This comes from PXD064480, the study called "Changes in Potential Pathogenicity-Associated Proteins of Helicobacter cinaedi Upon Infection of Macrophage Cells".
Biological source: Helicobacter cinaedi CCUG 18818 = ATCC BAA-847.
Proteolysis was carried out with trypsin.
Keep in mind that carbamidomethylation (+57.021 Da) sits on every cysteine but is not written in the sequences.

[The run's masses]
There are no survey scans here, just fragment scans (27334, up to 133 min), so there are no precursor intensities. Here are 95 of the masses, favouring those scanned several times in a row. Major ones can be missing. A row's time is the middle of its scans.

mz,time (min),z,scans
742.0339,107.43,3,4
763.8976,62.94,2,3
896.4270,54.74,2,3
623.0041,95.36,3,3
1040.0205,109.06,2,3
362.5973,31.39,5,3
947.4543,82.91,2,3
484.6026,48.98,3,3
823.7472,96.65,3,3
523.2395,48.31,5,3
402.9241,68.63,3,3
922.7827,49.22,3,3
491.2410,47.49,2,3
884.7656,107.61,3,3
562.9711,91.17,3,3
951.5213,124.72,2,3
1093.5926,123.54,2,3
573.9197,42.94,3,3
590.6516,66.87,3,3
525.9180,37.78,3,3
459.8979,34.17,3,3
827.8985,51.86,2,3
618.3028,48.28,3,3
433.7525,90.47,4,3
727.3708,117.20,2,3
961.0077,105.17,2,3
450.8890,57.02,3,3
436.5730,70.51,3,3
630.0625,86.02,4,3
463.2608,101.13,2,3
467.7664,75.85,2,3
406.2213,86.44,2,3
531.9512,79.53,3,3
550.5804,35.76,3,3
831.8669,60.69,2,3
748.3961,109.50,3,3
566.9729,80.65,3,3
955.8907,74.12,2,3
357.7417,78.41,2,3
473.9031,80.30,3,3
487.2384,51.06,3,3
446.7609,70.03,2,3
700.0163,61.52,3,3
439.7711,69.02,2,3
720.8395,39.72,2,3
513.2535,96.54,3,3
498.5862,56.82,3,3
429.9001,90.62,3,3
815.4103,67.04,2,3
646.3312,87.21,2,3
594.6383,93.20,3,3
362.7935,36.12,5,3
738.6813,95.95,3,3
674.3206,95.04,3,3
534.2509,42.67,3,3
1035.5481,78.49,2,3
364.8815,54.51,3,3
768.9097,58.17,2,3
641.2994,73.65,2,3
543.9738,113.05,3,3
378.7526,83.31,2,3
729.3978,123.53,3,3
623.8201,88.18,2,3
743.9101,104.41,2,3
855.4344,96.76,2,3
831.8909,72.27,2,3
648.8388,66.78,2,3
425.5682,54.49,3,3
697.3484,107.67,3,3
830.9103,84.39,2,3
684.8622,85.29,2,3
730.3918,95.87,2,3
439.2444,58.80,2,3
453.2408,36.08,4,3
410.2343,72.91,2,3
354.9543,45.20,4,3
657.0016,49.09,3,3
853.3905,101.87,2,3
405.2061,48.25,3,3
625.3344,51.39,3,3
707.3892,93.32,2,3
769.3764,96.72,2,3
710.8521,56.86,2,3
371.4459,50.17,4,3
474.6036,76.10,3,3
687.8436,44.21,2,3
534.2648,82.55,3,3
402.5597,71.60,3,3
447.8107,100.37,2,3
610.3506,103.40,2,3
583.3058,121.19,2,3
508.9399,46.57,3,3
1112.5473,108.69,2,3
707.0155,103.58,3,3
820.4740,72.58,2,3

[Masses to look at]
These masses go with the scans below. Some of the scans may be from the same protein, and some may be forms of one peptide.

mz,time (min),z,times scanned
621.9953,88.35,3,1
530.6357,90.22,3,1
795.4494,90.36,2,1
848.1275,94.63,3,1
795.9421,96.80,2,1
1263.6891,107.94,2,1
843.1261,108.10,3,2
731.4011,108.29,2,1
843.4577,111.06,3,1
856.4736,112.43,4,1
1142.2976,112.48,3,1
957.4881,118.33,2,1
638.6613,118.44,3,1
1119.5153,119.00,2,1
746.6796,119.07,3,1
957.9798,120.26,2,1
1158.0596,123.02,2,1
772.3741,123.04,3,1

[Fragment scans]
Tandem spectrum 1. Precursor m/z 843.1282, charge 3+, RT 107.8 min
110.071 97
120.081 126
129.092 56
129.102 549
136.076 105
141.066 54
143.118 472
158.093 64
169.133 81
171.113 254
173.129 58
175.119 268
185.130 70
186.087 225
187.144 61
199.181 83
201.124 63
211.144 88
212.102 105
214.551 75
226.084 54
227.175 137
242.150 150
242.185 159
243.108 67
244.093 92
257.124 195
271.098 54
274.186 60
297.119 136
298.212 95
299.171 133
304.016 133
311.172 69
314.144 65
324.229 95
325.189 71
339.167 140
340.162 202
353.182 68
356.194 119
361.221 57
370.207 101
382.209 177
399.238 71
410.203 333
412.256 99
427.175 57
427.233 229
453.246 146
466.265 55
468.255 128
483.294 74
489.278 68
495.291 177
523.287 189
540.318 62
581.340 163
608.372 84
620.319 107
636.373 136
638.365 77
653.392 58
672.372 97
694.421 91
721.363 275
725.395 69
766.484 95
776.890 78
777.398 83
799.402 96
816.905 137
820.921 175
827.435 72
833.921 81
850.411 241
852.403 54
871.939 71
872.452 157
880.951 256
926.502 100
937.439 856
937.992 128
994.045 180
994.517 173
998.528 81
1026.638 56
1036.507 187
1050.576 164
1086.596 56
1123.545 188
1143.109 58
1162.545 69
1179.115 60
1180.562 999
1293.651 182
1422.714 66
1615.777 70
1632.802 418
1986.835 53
Annotated peaks: 175.119 (y1) | 274.186 (y2) | 361.221 (y3) | 489.278 (y4) | 620.319 (y5) | 721.363 (y6) | 850.411 (y7) | 937.439 (y8) | 1036.507 (y9) | 1123.545 (y10) | 1180.562 (y11) | 1293.651 (y12) | 1632.802 (y15) | 816.905 (y15(2+)) | 880.951 (y16(2+)) | 994.045 (y18(2+)) | 1050.576 (y19(2+)) | 1143.109 (y21(2+)) | 171.113 (b2) | 242.150 (b3) | 356.194 (b4) | 427.233 (b5) | 540.318 (b6) | 653.392 (b7) | 766.484 (b8) | 158.093 (y1-17) | 1162.545 (y11-18) | 1615.777 (y15-17) | 871.939 (y16-18(2+)) | 872.452 (y16-17(2+)) | 339.167 (b4-17) | 410.203 (b5-17) | 523.287 (b6-17) | 636.373 (b7-17) | 608.372 (b12-18(2+)) | 143.118 (a2) | 399.238 (a5) | 185.130 (int IA) | 186.087 (int AN) | 199.181 (int IL-28) | 212.102 (int PN) | 227.175 (int IL) | 242.185 (int IK) | 243.108 (int NQ) | 257.124 (int ANA) | 298.212 (int AIL) | 299.171 (int IAN) | 340.162 (int PNQ) | 370.207 (int IANA) | 412.256 (int NAIL) | 453.246 (int PNQI) | 468.255 (int KPNQ)
Likeliest peptide: GIANAILIKPNQIGSVSETMQSVR picked at isotope +1, near certain, 99%
Protein: Enolase (eno, A0AAI8MKV9)

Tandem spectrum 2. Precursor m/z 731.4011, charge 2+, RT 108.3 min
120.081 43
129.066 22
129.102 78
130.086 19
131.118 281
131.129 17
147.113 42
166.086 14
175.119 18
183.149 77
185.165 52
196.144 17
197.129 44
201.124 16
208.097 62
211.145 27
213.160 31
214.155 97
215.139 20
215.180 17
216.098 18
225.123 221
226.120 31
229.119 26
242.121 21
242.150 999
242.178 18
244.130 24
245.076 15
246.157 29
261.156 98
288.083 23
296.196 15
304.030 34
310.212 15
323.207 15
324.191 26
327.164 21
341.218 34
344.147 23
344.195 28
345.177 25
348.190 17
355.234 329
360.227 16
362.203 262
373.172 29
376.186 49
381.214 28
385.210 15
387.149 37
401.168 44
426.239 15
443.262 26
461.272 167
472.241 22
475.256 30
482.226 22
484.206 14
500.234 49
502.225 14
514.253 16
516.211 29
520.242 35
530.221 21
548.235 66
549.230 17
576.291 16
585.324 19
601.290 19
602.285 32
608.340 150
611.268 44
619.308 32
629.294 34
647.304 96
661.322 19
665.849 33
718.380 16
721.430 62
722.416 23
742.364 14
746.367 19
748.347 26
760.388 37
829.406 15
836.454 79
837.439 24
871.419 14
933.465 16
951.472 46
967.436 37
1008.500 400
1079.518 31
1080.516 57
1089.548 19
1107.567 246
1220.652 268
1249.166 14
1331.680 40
Annotated peaks: 147.113 (y1) | 261.156 (y2) | 362.203 (y3) | 461.272 (y4) | 608.340 (y5) | 721.430 (y6) | 836.454 (y7) | 951.472 (y8) | 1008.500 (y9) | 1107.567 (y10) | 1220.652 (y11) | 242.150 (b2) | 355.234 (b3) | 129.102 (y1-18) | 130.086 (y1-17) | 244.130 (y2-17) | 344.195 (y3-18) | 345.177 (y3-17) | 443.262 (y4-18) | 933.465 (y8-18) | 1089.548 (y10-18) | 1331.680 (y12-17) | 665.849 (y12-18(2+)) | 225.123 (b2-17) | 837.439 (b8-17) | 214.155 (a2) | 185.165 (int LV-28) | 201.124 (int VT) | 213.160 (int LV) | 216.098 (int TN) | 229.119 (int DL) | 288.083 (int GDD) | 341.218 (int QLV) | 344.147 (int DDL) | 348.190 (int FVT) | 360.227 (int LFV) | 376.186 (int DLF) | 385.210 (int LVGD) | 387.149 (int VGDD) | 401.168 (int GDDL) | 475.256 (int DLFV) | 120.081 (F immonium)
Likeliest peptide: IQLVGDDLFVTNK, near certain, 99%
Protein: Enolase (eno, A0AAI8MKV9)

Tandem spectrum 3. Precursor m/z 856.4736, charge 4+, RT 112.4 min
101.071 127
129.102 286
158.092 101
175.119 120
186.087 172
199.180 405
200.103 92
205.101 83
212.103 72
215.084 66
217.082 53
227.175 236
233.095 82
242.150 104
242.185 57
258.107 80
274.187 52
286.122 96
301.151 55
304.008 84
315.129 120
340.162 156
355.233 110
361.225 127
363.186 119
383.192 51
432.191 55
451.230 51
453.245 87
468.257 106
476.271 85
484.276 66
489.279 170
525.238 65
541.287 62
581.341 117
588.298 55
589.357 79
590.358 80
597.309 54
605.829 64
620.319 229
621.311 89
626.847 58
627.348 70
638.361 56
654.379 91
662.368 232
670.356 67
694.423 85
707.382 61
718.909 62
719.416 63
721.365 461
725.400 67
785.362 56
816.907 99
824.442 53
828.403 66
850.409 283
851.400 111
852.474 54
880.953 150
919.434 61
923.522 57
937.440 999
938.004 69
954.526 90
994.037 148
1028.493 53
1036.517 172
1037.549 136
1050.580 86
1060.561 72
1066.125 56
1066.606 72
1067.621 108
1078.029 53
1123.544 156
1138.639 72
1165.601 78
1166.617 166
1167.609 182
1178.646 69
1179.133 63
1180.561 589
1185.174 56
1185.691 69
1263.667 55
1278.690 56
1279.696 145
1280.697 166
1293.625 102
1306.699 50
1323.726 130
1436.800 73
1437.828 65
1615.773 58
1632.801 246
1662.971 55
Annotated peaks: 175.119 (y1) | 274.187 (y2) | 489.279 (y4) | 620.319 (y5) | 721.365 (y6) | 850.409 (y7) | 937.440 (y8) | 1036.517 (y9) | 1123.544 (y10) | 1180.561 (y11) | 1632.801 (y15) | 816.907 (y15(2+)) | 880.953 (y16(2+)) | 994.037 (y18(2+)) | 1050.580 (y19(2+)) | 1178.646 (y22(2+)) | 227.175 (b2) | 355.233 (b3) | 484.276 (b4) | 654.379 (b6) | 954.526 (b9) | 1067.621 (b10) | 1138.639 (b11) | 626.847 (b12(2+)) | 1323.726 (b13) | 662.368 (b13(2+)) | 1436.800 (b14) | 718.909 (b14(2+)) | 1662.971 (b16) | 158.092 (y1-17) | 919.434 (y8-18) | 1615.773 (y15-17) | 1306.699 (b13-17) | 1185.174 (b23-18(2+)) | 199.180 (a2) | 186.087 (int AN) | 212.103 (int PN) | 217.082 (int SE) | 242.150 (int LQ) | 242.185 (int IK) | 258.107 (int QE) | 301.151 (int DKG) | 315.129 (int QEG) | 340.162 (int PNQ) | 453.245 (int PNQI) | 468.257 (int KPNQ) | 101.071 (Q immonium) | 627.348 (b12(2+) iso1) | 719.416 (b14(2+) iso1)
Likeliest peptide: ILQEGIDKGIANAILIKPNQIGSVSETMQSVR, near certain, 99%
Protein: Enolase (eno, A0AAI8MKV9)
Probably mixed in: MTAQLENAYVLLTDK, 2+, precursor 855.44. Ions: 233.095 (b2) | 363.186 (y3) | 432.191 (b4) | 476.271 (y4) | 589.357 (y5) | 1278.690 (y11)

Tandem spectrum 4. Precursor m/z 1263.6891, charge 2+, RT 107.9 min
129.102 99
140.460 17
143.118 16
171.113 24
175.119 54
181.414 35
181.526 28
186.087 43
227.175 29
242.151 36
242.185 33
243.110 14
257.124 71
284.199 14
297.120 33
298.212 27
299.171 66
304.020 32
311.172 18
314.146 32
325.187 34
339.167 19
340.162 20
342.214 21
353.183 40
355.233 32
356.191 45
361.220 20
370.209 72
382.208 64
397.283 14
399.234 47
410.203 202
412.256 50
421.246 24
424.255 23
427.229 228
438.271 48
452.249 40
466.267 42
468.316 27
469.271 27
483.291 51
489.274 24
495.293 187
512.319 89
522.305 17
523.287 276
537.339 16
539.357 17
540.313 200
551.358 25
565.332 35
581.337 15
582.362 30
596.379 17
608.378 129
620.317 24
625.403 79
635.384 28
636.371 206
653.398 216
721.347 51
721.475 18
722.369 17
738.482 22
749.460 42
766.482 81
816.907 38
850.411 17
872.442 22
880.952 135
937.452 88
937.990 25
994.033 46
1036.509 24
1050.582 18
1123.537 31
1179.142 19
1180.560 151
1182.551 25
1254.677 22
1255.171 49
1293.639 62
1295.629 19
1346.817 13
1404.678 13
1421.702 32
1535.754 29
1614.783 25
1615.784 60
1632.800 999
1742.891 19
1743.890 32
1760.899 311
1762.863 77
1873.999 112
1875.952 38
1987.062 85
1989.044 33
Relative to scan 3, this peptide measures about 896.50 Da lighter. Shared peaks include that scan's y9, y10, y11, y15, y15(2+), y16(2+), y18(2+) and y19(2+). Shifted by that mass: scan 3's b10 to 171.113 (b2 here), b13 to 427.229 (b5 here), b16 to 766.482 (b8 here).
Annotated peaks: 175.119 (y1) | 361.220 (y3) | 489.274 (y4) | 620.317 (y5) | 850.411 (y7) | 937.452 (y8) | 1036.509 (y9) | 1123.537 (y10) | 1180.560 (y11) | 1293.639 (y12) | 1421.702 (y13) | 1535.754 (y14) | 1632.800 (y15) | 816.907 (y15(2+)) | 1760.899 (y16) | 880.952 (y16(2+)) | 1873.999 (y17) | 1987.062 (y18) | 994.033 (y18(2+)) | 1050.582 (y19(2+)) | 171.113 (b2) | 242.151 (b3) | 356.191 (b4) | 427.229 (b5) | 540.313 (b6) | 653.398 (b7) | 766.482 (b8) | 1346.817 (b13) | 1404.678 (y13-17) | 1614.783 (y15-18) | 1615.784 (y15-17) | 1742.891 (y16-18) | 1743.890 (y16-17) | 872.442 (y16-17(2+)) | 339.167 (b4-17) | 410.203 (b5-17) | 522.305 (b6-18) | 523.287 (b6-17) | 635.384 (b7-18) | 636.371 (b7-17) | 749.460 (b8-17) | 143.118 (a2) | 399.234 (a5) | 512.319 (a6) | 625.403 (a7) | 738.482 (a8) | 1254.677 (parent-18(2+)) | 1255.171 (parent-17(2+)) | 186.087 (int AN) | 227.175 (int IL) | 242.185 (int IK) | 243.110 (int NQ) | 257.124 (int ANA) | 298.212 (int AIL) | 299.171 (int IAN) | 340.162 (int PNQ) | 370.209 (int IANA) | 412.256 (int NAIL)
Likeliest peptide: GIANAILIKPNQIGSVSETMQSVR, near certain, 99%
Protein: Enolase (eno, A0AAI8MKV9)

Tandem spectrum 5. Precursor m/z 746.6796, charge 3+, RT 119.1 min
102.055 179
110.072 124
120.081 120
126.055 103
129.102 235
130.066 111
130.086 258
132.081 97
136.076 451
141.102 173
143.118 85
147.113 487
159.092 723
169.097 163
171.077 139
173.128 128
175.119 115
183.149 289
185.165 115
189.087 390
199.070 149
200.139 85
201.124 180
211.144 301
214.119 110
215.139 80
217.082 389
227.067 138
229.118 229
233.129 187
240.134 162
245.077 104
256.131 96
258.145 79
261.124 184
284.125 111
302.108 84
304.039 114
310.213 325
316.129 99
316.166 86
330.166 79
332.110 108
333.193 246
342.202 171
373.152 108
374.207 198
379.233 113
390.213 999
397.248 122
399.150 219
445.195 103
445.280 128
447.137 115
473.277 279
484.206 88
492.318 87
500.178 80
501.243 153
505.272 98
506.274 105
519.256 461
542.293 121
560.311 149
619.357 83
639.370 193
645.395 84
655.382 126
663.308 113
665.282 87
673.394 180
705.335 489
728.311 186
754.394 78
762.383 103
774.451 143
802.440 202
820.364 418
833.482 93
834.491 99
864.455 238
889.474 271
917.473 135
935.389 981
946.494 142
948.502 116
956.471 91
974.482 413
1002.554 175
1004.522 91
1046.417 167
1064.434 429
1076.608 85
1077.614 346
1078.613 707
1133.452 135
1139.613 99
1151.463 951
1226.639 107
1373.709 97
Annotated peaks: 147.113 (y1) | 333.193 (y2) | 390.213 (y3) | 519.256 (y4) | 705.335 (y5) | 820.364 (y6) | 935.389 (y7) | 1064.434 (y8) | 1151.463 (y9) | 261.124 (b2) | 374.207 (b3) | 473.277 (b4) | 560.311 (b5) | 673.394 (b6) | 802.440 (b7) | 917.473 (b8) | 974.482 (b9) | 129.102 (y1-18) | 130.086 (y1-17) | 316.166 (y2-17) | 501.243 (y4-18) | 1046.417 (y8-18) | 1133.452 (y9-18) | 542.293 (b5-18) | 655.382 (b6-18) | 956.471 (b9-18) | 233.129 (a2) | 445.280 (a4) | 645.395 (a6) | 889.474 (a8) | 946.494 (a9) | 173.128 (int SL-28) | 183.149 (int PI-28) | 189.087 (int SE-28) | 199.070 (int SE-18) | 201.124 (int SL) | 211.144 (int PI) | 217.082 (int SE) | 227.067 (int ED-18) | 240.134 (int GLS-18) | 245.077 (int ED) | 258.145 (int GLS) | 310.213 (int PIV) | 316.129 (int WE) | 330.166 (int SLE) | 332.110 (int SED) | 373.152 (int WEG) | 397.248 (int PIVS) | 445.195 (int SLED) | 447.137 (int SEDD) | 639.370 (int PIVSLE) | 102.055 (E immonium) | 136.076 (Y immonium) | 159.092 (W immonium)
Likeliest peptide: YPIVSLEDGLSEDDWEGWK, near certain, 98%
Protein: Enolase (eno, A0AAI8MKV9)

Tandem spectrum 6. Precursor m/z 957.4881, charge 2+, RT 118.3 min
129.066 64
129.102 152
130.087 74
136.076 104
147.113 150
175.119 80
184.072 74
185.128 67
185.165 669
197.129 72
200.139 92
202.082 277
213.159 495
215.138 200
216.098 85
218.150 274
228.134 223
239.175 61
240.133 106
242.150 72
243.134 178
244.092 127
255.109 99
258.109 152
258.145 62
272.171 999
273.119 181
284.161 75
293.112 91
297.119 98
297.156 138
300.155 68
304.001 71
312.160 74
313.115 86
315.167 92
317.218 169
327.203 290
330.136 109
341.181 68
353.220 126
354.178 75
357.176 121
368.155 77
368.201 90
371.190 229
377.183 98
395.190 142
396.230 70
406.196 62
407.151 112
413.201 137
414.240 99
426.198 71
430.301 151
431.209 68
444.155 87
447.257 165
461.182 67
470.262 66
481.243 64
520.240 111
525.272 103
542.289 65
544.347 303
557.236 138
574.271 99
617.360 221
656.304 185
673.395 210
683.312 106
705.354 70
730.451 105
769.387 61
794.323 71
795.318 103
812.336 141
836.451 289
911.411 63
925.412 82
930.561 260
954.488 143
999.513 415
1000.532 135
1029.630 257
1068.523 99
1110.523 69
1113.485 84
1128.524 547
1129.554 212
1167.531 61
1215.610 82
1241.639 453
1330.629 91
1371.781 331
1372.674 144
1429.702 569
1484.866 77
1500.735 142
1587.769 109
Annotated peaks: 147.113 (y1) | 218.150 (y2) | 317.218 (y3) | 430.301 (y4) | 544.347 (y5) | 836.451 (y7) | 999.513 (y8) | 1241.639 (y10) | 1372.674 (y11) | 1429.702 (y12) | 1500.735 (y13) | 1587.769 (y14) | 213.159 (b2) | 327.203 (b3) | 542.289 (b6) | 129.102 (y1-18) | 130.087 (y1-17) | 200.139 (y2-18) | 656.304 (b7-17) | 769.387 (b8-17) | 185.165 (a2) | 216.098 (int SAG) | 255.109 (int NSA-18) | 273.119 (int NSA) | 297.156 (int LNS-18) | 315.167 (int LNS) | 357.176 (int ENL) | 406.196 (int IEY) | 520.240 (int YENL) | 136.076 (Y immonium)
Likeliest peptide: VLNSAGMIEYYENLVAK, near certain, 99%
Protein: Enolase (eno, A0AAI8MKV9)

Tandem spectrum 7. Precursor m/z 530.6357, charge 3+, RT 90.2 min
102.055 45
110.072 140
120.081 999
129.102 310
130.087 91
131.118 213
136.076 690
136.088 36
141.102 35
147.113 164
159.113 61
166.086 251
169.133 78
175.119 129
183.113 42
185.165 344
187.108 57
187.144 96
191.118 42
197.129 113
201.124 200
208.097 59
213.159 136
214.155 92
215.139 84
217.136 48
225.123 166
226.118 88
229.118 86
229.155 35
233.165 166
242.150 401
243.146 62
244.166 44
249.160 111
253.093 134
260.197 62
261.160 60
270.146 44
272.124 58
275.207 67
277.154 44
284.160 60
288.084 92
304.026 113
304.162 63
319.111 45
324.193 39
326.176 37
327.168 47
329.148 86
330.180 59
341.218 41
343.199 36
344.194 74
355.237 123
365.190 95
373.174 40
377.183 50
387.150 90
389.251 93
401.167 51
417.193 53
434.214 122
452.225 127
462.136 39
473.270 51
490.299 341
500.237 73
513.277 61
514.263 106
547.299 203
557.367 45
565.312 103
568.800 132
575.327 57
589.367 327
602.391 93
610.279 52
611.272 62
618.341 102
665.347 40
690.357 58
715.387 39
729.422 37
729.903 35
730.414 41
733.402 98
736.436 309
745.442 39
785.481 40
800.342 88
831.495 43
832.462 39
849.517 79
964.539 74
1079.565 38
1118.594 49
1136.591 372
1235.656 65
Against scan 2, the neutral mass is about 128.10 Da heavier. Recurring here: scan 2's b2, b3 and y1. Moved by the same mass: scan 2's y2 to 389.251 (y3 here), y3 to 490.299 (y4 here), y4 to 589.367 (y5 here), y5 to 736.436 (y6 here), y6 to 849.517 (y7 here).
Annotated peaks: 147.113 (y1) | 275.207 (y2) | 389.251 (y3) | 490.299 (y4) | 589.367 (y5) | 736.436 (y6) | 849.517 (y7) | 964.539 (y8) | 1079.565 (y9) | 1136.591 (y10) | 568.800 (y10(2+)) | 1235.656 (y11) | 618.341 (y11(2+)) | 242.150 (b2) | 355.237 (b3) | 129.102 (y1-18) | 130.087 (y1-17) | 473.270 (y4-17) | 831.495 (y7-18) | 1118.594 (y10-18) | 729.903 (y13-18(2+)) | 225.123 (b2-17) | 214.155 (a2) | 272.124 (int VGD) | 288.084 (int GDD) | 341.218 (int QLV) | 344.194 (int TNK) | 387.150 (int VGDD) | 401.167 (int GDDL) | 120.081 (F immonium)
Likeliest peptide: IQLVGDDLFVTNKK, near certain, 99%
Protein: Enolase (eno, A0AAI8MKV9)

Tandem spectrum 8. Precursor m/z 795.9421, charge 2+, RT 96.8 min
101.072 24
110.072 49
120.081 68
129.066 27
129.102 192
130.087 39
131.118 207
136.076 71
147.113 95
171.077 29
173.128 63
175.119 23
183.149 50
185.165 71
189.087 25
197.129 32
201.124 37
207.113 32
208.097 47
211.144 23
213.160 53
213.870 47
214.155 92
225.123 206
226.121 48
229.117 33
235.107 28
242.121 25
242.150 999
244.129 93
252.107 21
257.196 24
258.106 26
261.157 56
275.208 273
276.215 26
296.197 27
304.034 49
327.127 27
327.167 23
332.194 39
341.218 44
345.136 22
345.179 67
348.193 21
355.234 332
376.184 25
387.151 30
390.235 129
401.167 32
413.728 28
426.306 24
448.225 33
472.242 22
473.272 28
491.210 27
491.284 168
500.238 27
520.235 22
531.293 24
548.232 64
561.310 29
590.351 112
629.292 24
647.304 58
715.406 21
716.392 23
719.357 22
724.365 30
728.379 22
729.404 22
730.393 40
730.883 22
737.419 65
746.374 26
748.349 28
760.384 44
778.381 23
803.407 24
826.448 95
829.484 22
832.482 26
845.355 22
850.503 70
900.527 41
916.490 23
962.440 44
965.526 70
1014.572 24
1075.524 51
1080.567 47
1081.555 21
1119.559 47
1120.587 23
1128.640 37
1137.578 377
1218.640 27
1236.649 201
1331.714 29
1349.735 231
Relative to scan 7, the neutral mass is about 0.98 Da heavier. The peaks in common include that scan's b2, b3, y1 and y2. Moved by the same mass: scan 7's y3 to 390.235, y4 to 491.284, y5 to 590.351, y6 to 737.419, y7 to 850.503.
Annotated peaks: 147.113 (y1) | 275.208 (y2) | 390.235 (y3) | 491.284 (y4) | 590.351 (y5) | 737.419 (y6) | 850.503 (y7) | 965.526 (y8) | 1080.567 (y9) | 1137.578 (y10) | 1236.649 (y11) | 1349.735 (y12) | 242.150 (b2) | 355.234 (b3) | 129.102 (y1-18) | 130.087 (y1-17) | 257.196 (y2-18) | 473.272 (y4-18) | 1119.559 (y10-18) | 1218.640 (y11-18) | 1331.714 (y12-18) | 730.393 (y13-18(2+)) | 730.883 (y13-17(2+)) | 225.123 (b2-17) | 214.155 (a2) | 173.128 (int VT-28) | 185.165 (int LV-28) | 201.124 (int VT) | 213.160 (int LV) | 229.117 (int DL) | 244.129 (int N(deam)K) | 261.157 (int LF) | 327.167 (int TN(deam)K-18) | 341.218 (int QLV) | 345.179 (int TN(deam)K) | 348.193 (int FVT) | 376.184 (int DLF) | 387.151 (int VGDD) | 401.167 (int GDDL) | 491.210 (int DDLF) | 101.072 (Q immonium) | 120.081 (F immonium)
Likeliest peptide: IQLVGDDLFVTN(deam)KK, near certain, 99%
Protein: Enolase (eno, A0AAI8MKV9)

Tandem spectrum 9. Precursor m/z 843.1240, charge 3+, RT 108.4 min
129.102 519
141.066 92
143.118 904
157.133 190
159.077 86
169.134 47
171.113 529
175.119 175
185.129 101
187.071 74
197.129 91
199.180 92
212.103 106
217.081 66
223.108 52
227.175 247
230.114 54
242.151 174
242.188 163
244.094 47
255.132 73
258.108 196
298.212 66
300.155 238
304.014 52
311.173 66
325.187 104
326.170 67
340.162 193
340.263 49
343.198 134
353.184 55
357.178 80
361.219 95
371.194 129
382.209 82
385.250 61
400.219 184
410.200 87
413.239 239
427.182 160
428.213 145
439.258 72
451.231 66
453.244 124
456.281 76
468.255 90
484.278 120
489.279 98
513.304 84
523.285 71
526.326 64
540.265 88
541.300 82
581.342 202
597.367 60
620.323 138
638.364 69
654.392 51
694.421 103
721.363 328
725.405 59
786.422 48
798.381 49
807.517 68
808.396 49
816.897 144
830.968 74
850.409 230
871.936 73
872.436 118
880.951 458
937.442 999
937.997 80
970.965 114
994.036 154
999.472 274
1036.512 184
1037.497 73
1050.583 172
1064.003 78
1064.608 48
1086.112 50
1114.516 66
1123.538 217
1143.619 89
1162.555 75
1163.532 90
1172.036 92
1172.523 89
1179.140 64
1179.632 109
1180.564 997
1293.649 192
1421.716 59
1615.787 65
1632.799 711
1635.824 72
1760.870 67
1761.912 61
Relative to scan 4, the neutral mass is about 0.99 Da heavier. Recurring here: scan 4's y12, y13, y15, y15(2+), y16, y16(2+), y18(2+) and y19(2+). Moved by the same mass: scan 4's b4 to 357.178, b5 to 428.213, b6 to 541.300, b7 to 654.392.
Annotated peaks: 175.119 (y1) | 361.219 (y3) | 489.279 (y4) | 620.323 (y5) | 721.363 (y6) | 850.409 (y7) | 937.442 (y8) | 1036.512 (y9) | 1123.538 (y10) | 1180.564 (y11) | 1293.649 (y12) | 1421.716 (y13) | 1632.799 (y15) | 816.897 (y15(2+)) | 1760.870 (y16) | 880.951 (y16(2+)) | 994.036 (y18(2+)) | 1050.583 (y19(2+)) | 1086.112 (y20(2+)) | 1143.619 (y21(2+)) | 1179.140 (y22(2+)) | 786.422 (y22(3+)) | 171.113 (b2) | 242.151 (b3) | 357.178 (b4) | 428.213 (b5) | 541.300 (b6) | 654.392 (b7) | 1162.555 (y11-18) | 1163.532 (y11-17) | 1615.787 (y15-17) | 808.396 (y15-17(2+)) | 871.936 (y16-18(2+)) | 872.436 (y16-17(2+)) | 410.200 (b5-18) | 523.285 (b6-18) | 830.968 (b17-17(2+)) | 143.118 (a2) | 400.219 (a5) | 513.304 (a6) | 157.133 (int IA-28) | 159.077 (int AN(deam)-28) | 185.129 (int IA) | 187.071 (int AN(deam)) | 199.180 (int IL-28) | 212.103 (int PN) | 217.081 (int SE) | 227.175 (int IL) | 242.188 (int IK) | 258.108 (int AN(deam)A) | 298.212 (int AIL) | 300.155 (int IAN(deam)) | 340.162 (int PNQ) | 340.263 (int ILI) | 371.194 (int IAN(deam)A) | 413.239 (int N(deam)AIL) | 453.244 (int PNQI) | 468.255 (int KPNQ) | 1179.632 (y22(2+) iso1)
Likeliest peptide: GIAN(deam)AILIKPNQIGSVSETMQSVR, near certain, 99%
Protein: Enolase (eno, A0AAI8MKV9)

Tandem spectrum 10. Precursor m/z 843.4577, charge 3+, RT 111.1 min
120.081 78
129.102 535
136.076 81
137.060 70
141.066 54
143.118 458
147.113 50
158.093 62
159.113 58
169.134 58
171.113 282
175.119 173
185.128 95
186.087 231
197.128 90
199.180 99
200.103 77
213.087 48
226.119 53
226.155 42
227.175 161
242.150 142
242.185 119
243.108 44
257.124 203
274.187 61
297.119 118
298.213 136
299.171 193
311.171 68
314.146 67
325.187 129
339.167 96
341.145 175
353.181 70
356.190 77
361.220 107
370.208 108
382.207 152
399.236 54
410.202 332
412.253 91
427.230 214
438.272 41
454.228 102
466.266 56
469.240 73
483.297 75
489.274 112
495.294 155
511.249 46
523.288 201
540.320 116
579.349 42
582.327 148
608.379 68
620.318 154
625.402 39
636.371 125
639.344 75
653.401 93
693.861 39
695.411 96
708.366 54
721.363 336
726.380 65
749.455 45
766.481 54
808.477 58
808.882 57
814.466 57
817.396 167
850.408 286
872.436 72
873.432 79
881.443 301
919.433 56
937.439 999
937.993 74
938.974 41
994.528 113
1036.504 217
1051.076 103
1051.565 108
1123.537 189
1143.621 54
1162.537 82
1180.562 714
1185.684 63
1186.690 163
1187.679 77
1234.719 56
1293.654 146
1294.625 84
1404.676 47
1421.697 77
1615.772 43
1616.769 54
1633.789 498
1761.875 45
Annotated peaks: 175.119 (y1) | 274.187 (y2) | 361.220 (y3) | 489.274 (y4) | 620.318 (y5) | 721.363 (y6) | 850.408 (y7) | 937.439 (y8) | 1036.504 (y9) | 1123.537 (y10) | 1180.562 (y11) | 1293.654 (y12) | 1421.697 (y13) | 1633.789 (y15) | 817.396 (y15(2+)) | 1761.875 (y16) | 881.443 (y16(2+)) | 937.993 (y17(2+)) | 994.528 (y18(2+)) | 1051.076 (y19(2+)) | 1143.621 (y21(2+)) | 171.113 (b2) | 242.150 (b3) | 356.190 (b4) | 427.230 (b5) | 540.320 (b6) | 653.401 (b7) | 766.481 (b8) | 1234.719 (b12) | 158.093 (y1-17) | 919.433 (y8-18) | 1162.537 (y11-18) | 1404.676 (y13-17) | 1615.772 (y15-18) | 1616.769 (y15-17) | 808.882 (y15-17(2+)) | 872.436 (y16-18(2+)) | 339.167 (b4-17) | 410.202 (b5-17) | 523.288 (b6-17) | 636.371 (b7-17) | 749.455 (b8-17) | 143.118 (a2) | 399.236 (a5) | 625.402 (a7) | 185.128 (int IA) | 186.087 (int AN) | 199.180 (int IL-28) | 213.087 (int PN(deam)) | 226.155 (int KP) | 227.175 (int IL) | 242.185 (int IK) | 257.124 (int ANA) | 298.213 (int AIL) | 299.171 (int IAN) | 341.145 (int PN(deam)Q) | 370.208 (int IANA) | 412.253 (int NAIL) | 454.228 (int PN(deam)QI) | 469.240 (int KPN(deam)Q) | 511.249 (int PN(deam)QIG)
Likeliest peptide: GIANAILIKPN(deam)QIGSVSETMQSVR picked at isotope +1, likely, 80%; alternatively GIANAILIKPNQ(deam)IGSVSETMQSVR picked at isotope +1, long shot, 5%
Protein: Enolase (eno, A0AAI8MKV9)

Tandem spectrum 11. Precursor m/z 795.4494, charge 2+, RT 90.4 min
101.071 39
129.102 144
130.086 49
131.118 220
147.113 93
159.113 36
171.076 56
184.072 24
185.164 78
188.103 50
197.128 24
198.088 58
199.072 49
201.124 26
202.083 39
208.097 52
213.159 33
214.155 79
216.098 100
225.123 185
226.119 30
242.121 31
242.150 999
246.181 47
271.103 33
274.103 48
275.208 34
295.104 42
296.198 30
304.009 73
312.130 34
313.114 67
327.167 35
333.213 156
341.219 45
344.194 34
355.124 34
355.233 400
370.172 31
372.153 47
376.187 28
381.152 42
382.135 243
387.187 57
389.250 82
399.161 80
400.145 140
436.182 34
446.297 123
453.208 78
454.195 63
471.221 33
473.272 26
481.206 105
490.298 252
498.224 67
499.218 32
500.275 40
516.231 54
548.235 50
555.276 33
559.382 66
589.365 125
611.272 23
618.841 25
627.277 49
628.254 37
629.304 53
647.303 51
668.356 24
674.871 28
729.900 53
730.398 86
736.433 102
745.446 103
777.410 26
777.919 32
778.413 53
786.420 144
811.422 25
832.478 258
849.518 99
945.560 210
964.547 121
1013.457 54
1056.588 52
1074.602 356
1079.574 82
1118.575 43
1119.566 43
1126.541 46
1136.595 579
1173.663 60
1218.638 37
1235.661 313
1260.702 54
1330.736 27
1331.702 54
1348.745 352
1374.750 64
Same neutral mass as scan 7, at another charge and at about the same time. Shared peaks include scan 7's y4, y5, y6, y7, y8, y9, y10 and y11.
Annotated peaks: 147.113 (y1) | 275.208 (y2) | 389.250 (y3) | 490.298 (y4) | 589.365 (y5) | 736.433 (y6) | 849.518 (y7) | 964.547 (y8) | 1079.574 (y9) | 1136.595 (y10) | 1235.661 (y11) | 1348.745 (y12) | 674.871 (y12(2+)) | 242.150 (b2) | 355.233 (b3) | 129.102 (y1-18) | 130.086 (y1-17) | 473.272 (y4-17) | 1118.575 (y10-18) | 1119.566 (y10-17) | 1218.638 (y11-17) | 1330.736 (y12-18) | 729.900 (y13-18(2+)) | 730.398 (y13-17(2+)) | 225.123 (b2-17) | 214.155 (a2) | 185.164 (int LV-28) | 201.124 (int VT) | 213.159 (int LV) | 341.219 (int QLV) | 344.194 (int TNK) | 376.187 (int DLF) | 101.071 (Q immonium)
Likeliest peptide: IQLVGDDLFVTNKK, near certain, 99%
Protein: Enolase (eno, A0AAI8MKV9)
Probably mixed in: QSNSVELSGEILSVK, 2+, precursor 795.42. Ions: 216.098 (b2) | 246.181 (y2) | 333.213 (y3) | 446.297 (y4) | 559.382 (y5) | 745.446 (y7) | 832.478 (y8) | 945.560 (y9) | 1074.602 (y10) | 1173.663 (y11) | 1260.702 (y12) | 1374.750 (y13)

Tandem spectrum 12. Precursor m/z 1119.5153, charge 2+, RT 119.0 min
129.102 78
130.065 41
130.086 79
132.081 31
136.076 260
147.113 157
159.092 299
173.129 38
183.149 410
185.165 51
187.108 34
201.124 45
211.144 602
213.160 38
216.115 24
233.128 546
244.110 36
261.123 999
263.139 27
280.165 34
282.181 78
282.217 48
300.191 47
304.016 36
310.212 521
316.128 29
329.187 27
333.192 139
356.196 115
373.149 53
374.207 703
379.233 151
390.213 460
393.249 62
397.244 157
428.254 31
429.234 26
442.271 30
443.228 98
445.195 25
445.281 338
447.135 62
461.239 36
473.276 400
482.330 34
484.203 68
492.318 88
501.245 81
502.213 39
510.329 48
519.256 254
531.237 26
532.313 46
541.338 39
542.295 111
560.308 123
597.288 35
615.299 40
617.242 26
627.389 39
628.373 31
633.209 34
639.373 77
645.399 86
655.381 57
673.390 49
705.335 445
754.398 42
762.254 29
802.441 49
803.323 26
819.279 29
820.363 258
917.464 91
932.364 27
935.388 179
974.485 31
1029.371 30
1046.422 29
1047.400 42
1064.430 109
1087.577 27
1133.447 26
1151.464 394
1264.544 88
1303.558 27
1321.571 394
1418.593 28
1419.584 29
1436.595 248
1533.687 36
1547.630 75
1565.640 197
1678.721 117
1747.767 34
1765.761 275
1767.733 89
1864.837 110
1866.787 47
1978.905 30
The same neutral mass as scan 5, in a different charge state and at about the same time. Recurring here: that scan's y2, y3, y4, y5, y6, y7, y8 and y9.
Annotated peaks: 147.113 (y1) | 333.192 (y2) | 390.213 (y3) | 519.256 (y4) | 705.335 (y5) | 820.363 (y6) | 935.388 (y7) | 1064.430 (y8) | 1151.464 (y9) | 1264.544 (y10) | 1321.571 (y11) | 1436.595 (y12) | 1565.640 (y13) | 1678.721 (y14) | 1765.761 (y15) | 1864.837 (y16) | 261.123 (b2) | 374.207 (b3) | 473.276 (b4) | 560.308 (b5) | 673.390 (b6) | 802.441 (b7) | 917.464 (b8) | 974.485 (b9) | 1533.687 (b14) | 129.102 (y1-18) | 130.086 (y1-17) | 501.245 (y4-18) | 1046.422 (y8-18) | 1047.400 (y8-17) | 1133.447 (y9-18) | 1303.558 (y11-18) | 1418.593 (y12-18) | 1547.630 (y13-18) | 356.196 (b3-18) | 542.295 (b5-18) | 655.381 (b6-18) | 233.128 (a2) | 445.281 (a4) | 532.313 (a5) | 645.399 (a6) | 173.129 (int SL-28) | 183.149 (int PI-28) | 185.165 (int IV-28) | 187.108 (int VS) | 201.124 (int SL) | 211.144 (int PI) | 213.160 (int IV) | 216.115 (int GW-28) | 244.110 (int GW) | 282.181 (int IVS-18) | 300.191 (int IVS) | 310.212 (int PIV) | 316.128 (int WE) | 373.149 (int WEG) | 397.244 (int PIVS) | 429.234 (int VSLE) | 445.195 (int SLED) | 447.135 (int SEDD) | 510.329 (int PIVSL) | 639.373 (int PIVSLE) | 136.076 (Y immonium) | 159.092 (W immonium)
Likeliest peptide: YPIVSLEDGLSEDDWEGWK, near certain, 99%
Protein: Enolase (eno, A0AAI8MKV9)

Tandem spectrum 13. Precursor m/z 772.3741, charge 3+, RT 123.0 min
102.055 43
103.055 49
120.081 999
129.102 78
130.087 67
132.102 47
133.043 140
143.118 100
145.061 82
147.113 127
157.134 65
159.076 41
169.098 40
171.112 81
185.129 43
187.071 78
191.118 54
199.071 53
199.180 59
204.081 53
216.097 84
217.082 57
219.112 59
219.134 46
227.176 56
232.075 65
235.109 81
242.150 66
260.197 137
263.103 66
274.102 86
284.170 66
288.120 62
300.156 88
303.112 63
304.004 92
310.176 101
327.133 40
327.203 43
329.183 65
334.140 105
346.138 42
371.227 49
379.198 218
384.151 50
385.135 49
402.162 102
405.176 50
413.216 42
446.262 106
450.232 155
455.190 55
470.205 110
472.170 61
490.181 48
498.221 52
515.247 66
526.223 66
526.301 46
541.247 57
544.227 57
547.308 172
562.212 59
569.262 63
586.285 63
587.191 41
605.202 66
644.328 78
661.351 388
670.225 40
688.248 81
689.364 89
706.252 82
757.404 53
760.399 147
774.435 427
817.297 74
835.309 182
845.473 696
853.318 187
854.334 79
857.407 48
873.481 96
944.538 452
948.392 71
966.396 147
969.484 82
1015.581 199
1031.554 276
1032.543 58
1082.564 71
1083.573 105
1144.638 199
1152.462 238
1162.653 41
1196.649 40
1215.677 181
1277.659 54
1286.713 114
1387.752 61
Annotated peaks: 147.113 (y1) | 260.197 (y2) | 446.262 (y4) | 547.308 (y5) | 661.351 (y6) | 774.435 (y7) | 845.473 (y8) | 944.538 (y9) | 1015.581 (y10) | 1162.653 (y11) | 1277.659 (y12) | 145.061 (b2) | 274.102 (b3) | 490.181 (b5) | 605.202 (b6) | 706.252 (b7) | 853.318 (b8) | 966.396 (b9) | 1152.462 (b11) | 129.102 (y1-18) | 130.087 (y1-17) | 371.227 (y3-18) | 644.328 (y6-17) | 757.404 (y7-17) | 1144.638 (y11-18) | 472.170 (b5-18) | 587.191 (b6-18) | 688.248 (b7-18) | 835.309 (b8-18) | 948.392 (b9-18) | 143.118 (int AV-28) | 157.134 (int IA-28) | 159.076 (int TG) | 171.112 (int AV) | 185.129 (int IA) | 187.071 (int GE) | 191.118 (int FA-28) | 199.071 (int ES-18) | 216.097 (int NT) | 217.082 (int ES) | 219.112 (int FA) | 235.109 (int DF-28) | 242.150 (int AVA) | 263.103 (int DF) | 288.120 (int TGE) | 300.156 (int IAD) | 329.183 (int LNT) | 334.140 (int ADF) | 402.162 (int NTGE) | 405.176 (int ADFA) | 102.055 (E immonium) | 120.081 (F immonium)
Likeliest peptide: SGESEDTFIADFAVALNTGEIK picked at isotope +1, near certain, 99%
Protein: Enolase (eno, A0AAI8MKV9)

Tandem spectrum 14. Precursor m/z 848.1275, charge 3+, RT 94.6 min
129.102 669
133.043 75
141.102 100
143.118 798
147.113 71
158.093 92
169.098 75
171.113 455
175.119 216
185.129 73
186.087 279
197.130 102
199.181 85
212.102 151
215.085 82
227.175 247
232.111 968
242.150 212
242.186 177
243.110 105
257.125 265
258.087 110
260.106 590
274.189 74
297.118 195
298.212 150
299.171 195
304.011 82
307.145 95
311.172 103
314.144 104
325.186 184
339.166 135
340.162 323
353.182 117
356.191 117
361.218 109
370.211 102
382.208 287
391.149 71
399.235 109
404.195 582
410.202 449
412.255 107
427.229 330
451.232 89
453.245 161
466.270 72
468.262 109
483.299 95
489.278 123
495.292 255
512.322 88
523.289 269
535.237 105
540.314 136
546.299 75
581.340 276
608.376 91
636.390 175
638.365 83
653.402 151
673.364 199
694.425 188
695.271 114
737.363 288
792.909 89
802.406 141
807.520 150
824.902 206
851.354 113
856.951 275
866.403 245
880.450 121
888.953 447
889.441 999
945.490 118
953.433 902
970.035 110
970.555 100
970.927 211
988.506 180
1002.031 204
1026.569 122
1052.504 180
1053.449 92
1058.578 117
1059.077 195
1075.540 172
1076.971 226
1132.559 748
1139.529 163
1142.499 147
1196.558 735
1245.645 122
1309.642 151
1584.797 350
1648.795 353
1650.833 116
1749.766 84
Against scan 4, the neutral mass is about 16.00 Da heavier. Recurring here: scan 4's b3, b4, b5, b6, b7, y1, y3 and y4. Shifted by that mass: that scan's y7 to 866.403, y8 to 953.433, y9 to 1052.504, y10 to 1139.529, y11 to 1196.558.
Annotated peaks: 175.119 (y1) | 274.189 (y2) | 361.218 (y3) | 489.278 (y4) | 737.363 (y6) | 866.403 (y7) | 953.433 (y8) | 1052.504 (y9) | 1139.529 (y10) | 1196.558 (y11) | 1309.642 (y12) | 1648.795 (y15) | 824.902 (y15(2+)) | 888.953 (y16(2+)) | 945.490 (y17(2+)) | 1002.031 (y18(2+)) | 1058.578 (y19(2+)) | 171.113 (b2) | 242.150 (b3) | 356.191 (b4) | 427.229 (b5) | 540.314 (b6) | 653.402 (b7) | 158.093 (y1-17) | 673.364 (y6-64) | 802.406 (y7-64) | 889.441 (y8-64) | 988.506 (y9-64) | 1075.540 (y10-64) | 1132.559 (y11-64) | 1245.645 (y12-64) | 1584.797 (y15-64) | 856.951 (y16-64(2+)) | 970.035 (y18-64(2+)) | 1026.569 (y19-64(2+)) | 339.166 (b4-17) | 410.202 (b5-17) | 523.289 (b6-17) | 143.118 (a2) | 399.235 (a5) | 512.322 (a6) | 257.125 (int ANA) | 298.212 (int AIL) | 299.171 (int IAN) | 340.162 (int PNQ) | 370.211 (int IANA) | 412.255 (int NAIL) | 453.245 (int PNQI) | 1059.077 (y19(2+) iso1)
Likeliest peptide: GIANAILIKPNQIGSVSETM(ox)QSVR, near certain, 99%
Protein: Enolase (eno, A0AAI8MKV9)

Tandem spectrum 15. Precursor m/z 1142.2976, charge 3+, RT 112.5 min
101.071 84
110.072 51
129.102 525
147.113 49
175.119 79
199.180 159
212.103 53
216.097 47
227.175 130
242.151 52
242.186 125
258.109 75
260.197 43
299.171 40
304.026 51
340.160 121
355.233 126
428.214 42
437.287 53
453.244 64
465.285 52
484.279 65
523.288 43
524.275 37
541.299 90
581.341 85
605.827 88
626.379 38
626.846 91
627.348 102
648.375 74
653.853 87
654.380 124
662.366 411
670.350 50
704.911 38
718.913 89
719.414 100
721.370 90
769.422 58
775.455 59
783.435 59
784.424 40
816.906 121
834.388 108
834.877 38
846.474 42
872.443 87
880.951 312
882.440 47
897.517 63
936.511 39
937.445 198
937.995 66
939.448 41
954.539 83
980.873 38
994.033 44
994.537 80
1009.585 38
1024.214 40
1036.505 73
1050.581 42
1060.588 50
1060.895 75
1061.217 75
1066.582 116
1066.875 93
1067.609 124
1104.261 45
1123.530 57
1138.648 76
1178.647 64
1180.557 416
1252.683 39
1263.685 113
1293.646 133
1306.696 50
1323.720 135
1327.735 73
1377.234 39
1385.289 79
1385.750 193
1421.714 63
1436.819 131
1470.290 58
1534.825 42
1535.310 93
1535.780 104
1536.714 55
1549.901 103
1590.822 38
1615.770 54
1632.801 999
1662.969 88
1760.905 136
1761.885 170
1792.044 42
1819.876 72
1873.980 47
Annotated peaks: 175.119 (y1) | 721.370 (y6) | 937.445 (y8) | 1036.505 (y9) | 1123.530 (y10) | 1180.557 (y11) | 1293.646 (y12) | 1421.714 (y13) | 1632.801 (y15) | 816.906 (y15(2+)) | 1760.905 (y16) | 880.951 (y16(2+)) | 1873.980 (y17) | 994.033 (y18(2+)) | 1050.581 (y19(2+)) | 1178.647 (y22(2+)) | 1263.685 (y24(2+)) | 1327.735 (y25(2+)) | 1470.290 (y28(2+)) | 1534.825 (y29(2+)) | 227.175 (b2) | 355.233 (b3) | 484.279 (b4) | 541.299 (b5) | 654.380 (b6) | 769.422 (b7) | 897.517 (b8) | 954.539 (b9) | 1067.609 (b10) | 1138.648 (b11) | 1252.683 (b12) | 626.846 (b12(2+)) | 1323.720 (b13) | 662.366 (b13(2+)) | 1436.819 (b14) | 718.913 (b14(2+)) | 1549.901 (b15) | 775.455 (b15(2+)) | 1662.969 (b16) | 1615.770 (y15-17) | 872.443 (y16-17(2+)) | 523.288 (b5-18) | 524.275 (b5-17) | 936.511 (b9-18) | 1306.696 (b13-17) | 653.853 (b13-17(2+)) | 199.180 (a2) | 212.103 (int PN) | 216.097 (int QS) | 242.151 (int LQ) | 242.186 (int IK) | 258.109 (int QE) | 299.171 (int IAN) | 340.160 (int PNQ) | 428.214 (int LQEG) | 453.244 (int PNQI) | 101.071 (Q immonium) | 627.348 (b12(2+) iso1) | 719.414 (b14(2+) iso1) | 994.537 (y18(2+) iso1)
Likeliest peptide: ILQEGIDKGIANAILIKPNQIGSVSETMQSVR picked at isotope +2, near certain, 99%
Protein: Enolase (eno, A0AAI8MKV9)

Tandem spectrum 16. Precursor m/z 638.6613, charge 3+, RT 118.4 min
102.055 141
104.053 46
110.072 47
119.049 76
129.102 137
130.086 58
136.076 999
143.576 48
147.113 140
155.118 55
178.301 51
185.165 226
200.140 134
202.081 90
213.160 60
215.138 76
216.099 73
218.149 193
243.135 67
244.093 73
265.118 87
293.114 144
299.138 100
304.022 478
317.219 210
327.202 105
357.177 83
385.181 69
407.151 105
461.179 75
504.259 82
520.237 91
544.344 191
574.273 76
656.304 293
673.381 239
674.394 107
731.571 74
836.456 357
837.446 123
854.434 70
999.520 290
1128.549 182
The same neutral mass as scan 6, at another charge and at about the same time. The peaks in common include scan 6's b2, b3, y1, y2, y3, y5, y7 and y8.
Annotated peaks: 147.113 (y1) | 218.149 (y2) | 317.219 (y3) | 544.344 (y5) | 673.381 (y6) | 836.456 (y7) | 999.520 (y8) | 1128.549 (y9) | 213.160 (b2) | 327.202 (b3) | 129.102 (y1-18) | 130.086 (y1-17) | 200.140 (y2-18) | 656.304 (b7-17) | 185.165 (a2) | 202.081 (int NS) | 215.138 (int IE-28) | 216.099 (int SAG) | 243.135 (int IE) | 244.093 (int EN) | 265.118 (int EY-28) | 293.114 (int EY) | 357.177 (int ENL) | 520.237 (int YENL) | 102.055 (E immonium) | 104.053 (M immonium) | 136.076 (Y immonium)
Likeliest peptide: VLNSAGMIEYYENLVAK, near certain, 99%
Protein: Enolase (eno, A0AAI8MKV9)

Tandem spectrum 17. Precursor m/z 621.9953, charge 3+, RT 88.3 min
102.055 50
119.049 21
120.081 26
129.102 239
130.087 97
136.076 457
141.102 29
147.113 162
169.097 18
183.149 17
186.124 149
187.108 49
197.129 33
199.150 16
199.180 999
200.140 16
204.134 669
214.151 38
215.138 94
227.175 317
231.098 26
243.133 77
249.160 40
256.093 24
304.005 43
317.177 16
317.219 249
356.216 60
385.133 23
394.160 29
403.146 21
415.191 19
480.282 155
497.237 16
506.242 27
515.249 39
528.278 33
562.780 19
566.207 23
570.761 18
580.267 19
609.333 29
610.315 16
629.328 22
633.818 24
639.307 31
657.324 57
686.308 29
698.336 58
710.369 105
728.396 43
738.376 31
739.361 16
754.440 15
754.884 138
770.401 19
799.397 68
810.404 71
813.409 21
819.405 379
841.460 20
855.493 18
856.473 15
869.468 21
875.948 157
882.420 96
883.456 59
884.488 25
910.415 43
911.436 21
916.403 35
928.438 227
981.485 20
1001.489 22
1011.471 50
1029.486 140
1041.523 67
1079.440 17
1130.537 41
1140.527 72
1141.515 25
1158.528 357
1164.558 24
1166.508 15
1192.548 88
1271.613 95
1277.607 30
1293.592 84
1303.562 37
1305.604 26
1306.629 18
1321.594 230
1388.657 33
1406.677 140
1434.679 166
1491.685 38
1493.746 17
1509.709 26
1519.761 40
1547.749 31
Annotated peaks: 147.113 (y1) | 204.134 (y2) | 317.219 (y3) | 480.282 (y4) | 710.369 (y6) | 882.420 (y8) | 981.485 (y9) | 633.818 (y11(2+)) | 698.336 (y12(2+)) | 754.884 (y13(2+)) | 819.405 (y14(2+)) | 875.948 (y15(2+)) | 227.175 (b2) | 356.216 (b3) | 754.440 (b6) | 1547.749 (b13) | 129.102 (y1-18) | 130.087 (y1-17) | 186.124 (y2-18) | 187.108 (y2-17) | 810.404 (y14-18(2+)) | 199.180 (a2) | 1519.761 (a13) | 215.138 (int LE-28) | 231.098 (int TE) | 243.133 (int LE) | 394.160 (int TEY) | 403.146 (int GDTE) | 415.191 (int ERE) | 528.278 (int EIER) | 102.055 (E immonium) | 136.076 (Y immonium)
Likeliest peptide: LLEIEREVGDTEYIGK, near certain, 99%
Protein: Enolase (eno, A0AAI8MKV9)

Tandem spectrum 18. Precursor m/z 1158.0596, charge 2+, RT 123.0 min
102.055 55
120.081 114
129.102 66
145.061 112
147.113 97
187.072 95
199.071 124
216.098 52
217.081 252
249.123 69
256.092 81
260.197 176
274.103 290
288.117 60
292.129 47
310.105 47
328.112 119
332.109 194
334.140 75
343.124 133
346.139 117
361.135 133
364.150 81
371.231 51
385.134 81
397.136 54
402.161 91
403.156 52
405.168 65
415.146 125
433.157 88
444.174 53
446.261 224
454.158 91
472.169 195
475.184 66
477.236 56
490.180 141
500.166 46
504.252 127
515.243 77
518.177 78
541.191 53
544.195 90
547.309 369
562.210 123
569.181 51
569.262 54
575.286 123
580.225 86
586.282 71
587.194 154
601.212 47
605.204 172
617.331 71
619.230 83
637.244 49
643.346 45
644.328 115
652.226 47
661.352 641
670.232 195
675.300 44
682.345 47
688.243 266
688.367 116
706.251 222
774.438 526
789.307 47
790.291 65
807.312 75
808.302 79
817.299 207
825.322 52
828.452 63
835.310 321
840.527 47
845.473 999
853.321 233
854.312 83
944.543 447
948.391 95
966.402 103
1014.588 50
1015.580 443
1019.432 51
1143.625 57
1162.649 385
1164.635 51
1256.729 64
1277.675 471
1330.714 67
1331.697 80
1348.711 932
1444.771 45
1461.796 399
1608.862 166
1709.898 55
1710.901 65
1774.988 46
Annotated peaks: 147.113 (y1) | 260.197 (y2) | 446.261 (y4) | 547.309 (y5) | 661.352 (y6) | 774.438 (y7) | 845.473 (y8) | 944.543 (y9) | 1015.580 (y10) | 1162.649 (y11) | 1277.675 (y12) | 1348.711 (y13) | 1461.796 (y14) | 1608.862 (y15) | 1709.898 (y16) | 145.061 (b2) | 274.103 (b3) | 361.135 (b4) | 490.180 (b5) | 605.204 (b6) | 706.251 (b7) | 853.321 (b8) | 966.402 (b9) | 129.102 (y1-18) | 371.231 (y3-18) | 643.346 (y6-18) | 644.328 (y6-17) | 828.452 (y8-17) | 1444.771 (y14-17) | 256.092 (b3-18) | 343.124 (b4-18) | 472.169 (b5-18) | 587.194 (b6-18) | 688.243 (b7-18) | 835.310 (b8-18) | 948.391 (b9-18) | 1019.432 (b10-18) | 825.322 (a8) | 187.072 (int GE) | 199.071 (int ES-18) | 216.098 (int NT) | 217.081 (int ES) | 249.123 (int TF) | 288.117 (int TGE) | 332.109 (int SED) | 334.140 (int ADF) | 346.139 (int DTF-18) | 364.150 (int DTF) | 402.161 (int NTGE) | 433.157 (int SEDT) | 477.236 (int DTFI) | 102.055 (E immonium) | 120.081 (F immonium) | 1710.901 (y16 iso1)
Likeliest peptide: SGESEDTFIADFAVALNTGEIK picked at isotope +1, near certain, 99%
Protein: Enolase (eno, A0AAI8MKV9)

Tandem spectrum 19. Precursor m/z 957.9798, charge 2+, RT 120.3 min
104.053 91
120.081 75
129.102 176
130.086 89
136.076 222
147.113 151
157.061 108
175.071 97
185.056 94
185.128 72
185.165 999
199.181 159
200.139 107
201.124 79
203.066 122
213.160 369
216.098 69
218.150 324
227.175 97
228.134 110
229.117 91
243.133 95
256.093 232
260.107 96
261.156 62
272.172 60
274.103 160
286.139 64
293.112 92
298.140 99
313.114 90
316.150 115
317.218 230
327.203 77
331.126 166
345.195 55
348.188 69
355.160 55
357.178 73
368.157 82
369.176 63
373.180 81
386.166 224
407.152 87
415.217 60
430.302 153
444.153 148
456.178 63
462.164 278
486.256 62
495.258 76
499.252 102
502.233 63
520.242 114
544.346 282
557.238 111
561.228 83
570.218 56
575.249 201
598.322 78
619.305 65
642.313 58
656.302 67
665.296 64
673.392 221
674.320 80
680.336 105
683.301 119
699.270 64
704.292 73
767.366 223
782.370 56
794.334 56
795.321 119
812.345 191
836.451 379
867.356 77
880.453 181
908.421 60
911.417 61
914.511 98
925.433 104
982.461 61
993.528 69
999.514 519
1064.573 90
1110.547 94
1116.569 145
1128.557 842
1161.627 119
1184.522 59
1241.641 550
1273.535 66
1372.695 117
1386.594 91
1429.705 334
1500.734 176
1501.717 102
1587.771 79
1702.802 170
Compared with scan 16, this peptide measures about 0.98 Da heavier. Shared peaks include that scan's y1, y2, y3, y5, y6, y7, y8 and y9.
Annotated peaks: 147.113 (y1) | 218.150 (y2) | 317.218 (y3) | 430.302 (y4) | 544.346 (y5) | 673.392 (y6) | 836.451 (y7) | 999.514 (y8) | 1128.557 (y9) | 1241.641 (y10) | 1429.705 (y12) | 1500.734 (y13) | 1587.771 (y14) | 1702.802 (y15) | 213.160 (b2) | 415.217 (b4) | 486.256 (b5) | 674.320 (b7) | 129.102 (y1-18) | 130.086 (y1-17) | 200.139 (y2-18) | 201.124 (y2-17) | 1110.547 (y9-18) | 656.302 (b7-18) | 185.165 (a2) | 175.071 (int N(deam)S-28) | 185.056 (int N(deam)S-18) | 203.066 (int N(deam)S) | 216.098 (int SAG) | 228.134 (int NL) | 229.117 (int LN(deam)) | 243.133 (int IE) | 256.093 (int N(deam)SA-18) | 260.107 (int AGM) | 274.103 (int N(deam)SA) | 293.112 (int EY) | 298.140 (int LN(deam)S-18) | 316.150 (int LN(deam)S) | 327.203 (int NLV) | 331.126 (int N(deam)SAG) | 357.178 (int ENL) | 456.178 (int EYY) | 520.242 (int YENL) | 570.218 (int YYEN) | 104.053 (M immonium) | 136.076 (Y immonium)
Likeliest peptide: VLN(deam)SAGMIEYYENLVAK, very likely, 95%
Protein: Enolase (eno, A0AAI8MKV9)

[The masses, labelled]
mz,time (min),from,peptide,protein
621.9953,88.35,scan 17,LLEIEREVGDTEYIGK,eno
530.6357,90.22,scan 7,IQLVGDDLFVTNKK,eno
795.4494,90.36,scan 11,IQLVGDDLFVTNKK,eno
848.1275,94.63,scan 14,GIANAILIKPNQIGSVSETM(ox)QSVR,eno
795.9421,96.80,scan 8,IQLVGDDLFVTN(deam)KK,eno
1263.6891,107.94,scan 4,GIANAILIKPNQIGSVSETMQSVR,eno
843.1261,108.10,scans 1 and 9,GIANAILIKPNQIGSVSETMQSVR picked at isotope +1,eno
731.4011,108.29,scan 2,IQLVGDDLFVTNK,eno
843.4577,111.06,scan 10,GIANAILIKPN(deam)QIGSVSETMQSVR picked at isotope +1 (uncertain),eno
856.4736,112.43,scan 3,ILQEGIDKGIANAILIKPNQIGSVSETMQSVR,eno
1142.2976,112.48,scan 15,ILQEGIDKGIANAILIKPNQIGSVSETMQSVR picked at isotope +2,eno
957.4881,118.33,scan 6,VLNSAGMIEYYENLVAK,eno
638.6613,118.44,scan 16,VLNSAGMIEYYENLVAK,eno
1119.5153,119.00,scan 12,YPIVSLEDGLSEDDWEGWK,eno
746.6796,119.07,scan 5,YPIVSLEDGLSEDDWEGWK,eno
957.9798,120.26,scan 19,VLN(deam)SAGMIEYYENLVAK,eno
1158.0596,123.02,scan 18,SGESEDTFIADFAVALNTGEIK picked at isotope +1,eno
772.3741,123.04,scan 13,SGESEDTFIADFAVALNTGEIK picked at isotope +1,eno

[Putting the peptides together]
- Scans 1, 2, 3, 4, 5, 6, 7, 8, 9, 10, 11, 12, 13, 14, 15, 16, 17, 18 and 19: 8 peptides of Enolase (eno, A0AAI8MKV9). These scans cover residues 263-298, 308-353, 368-389 and 405-420 of its 425 residues.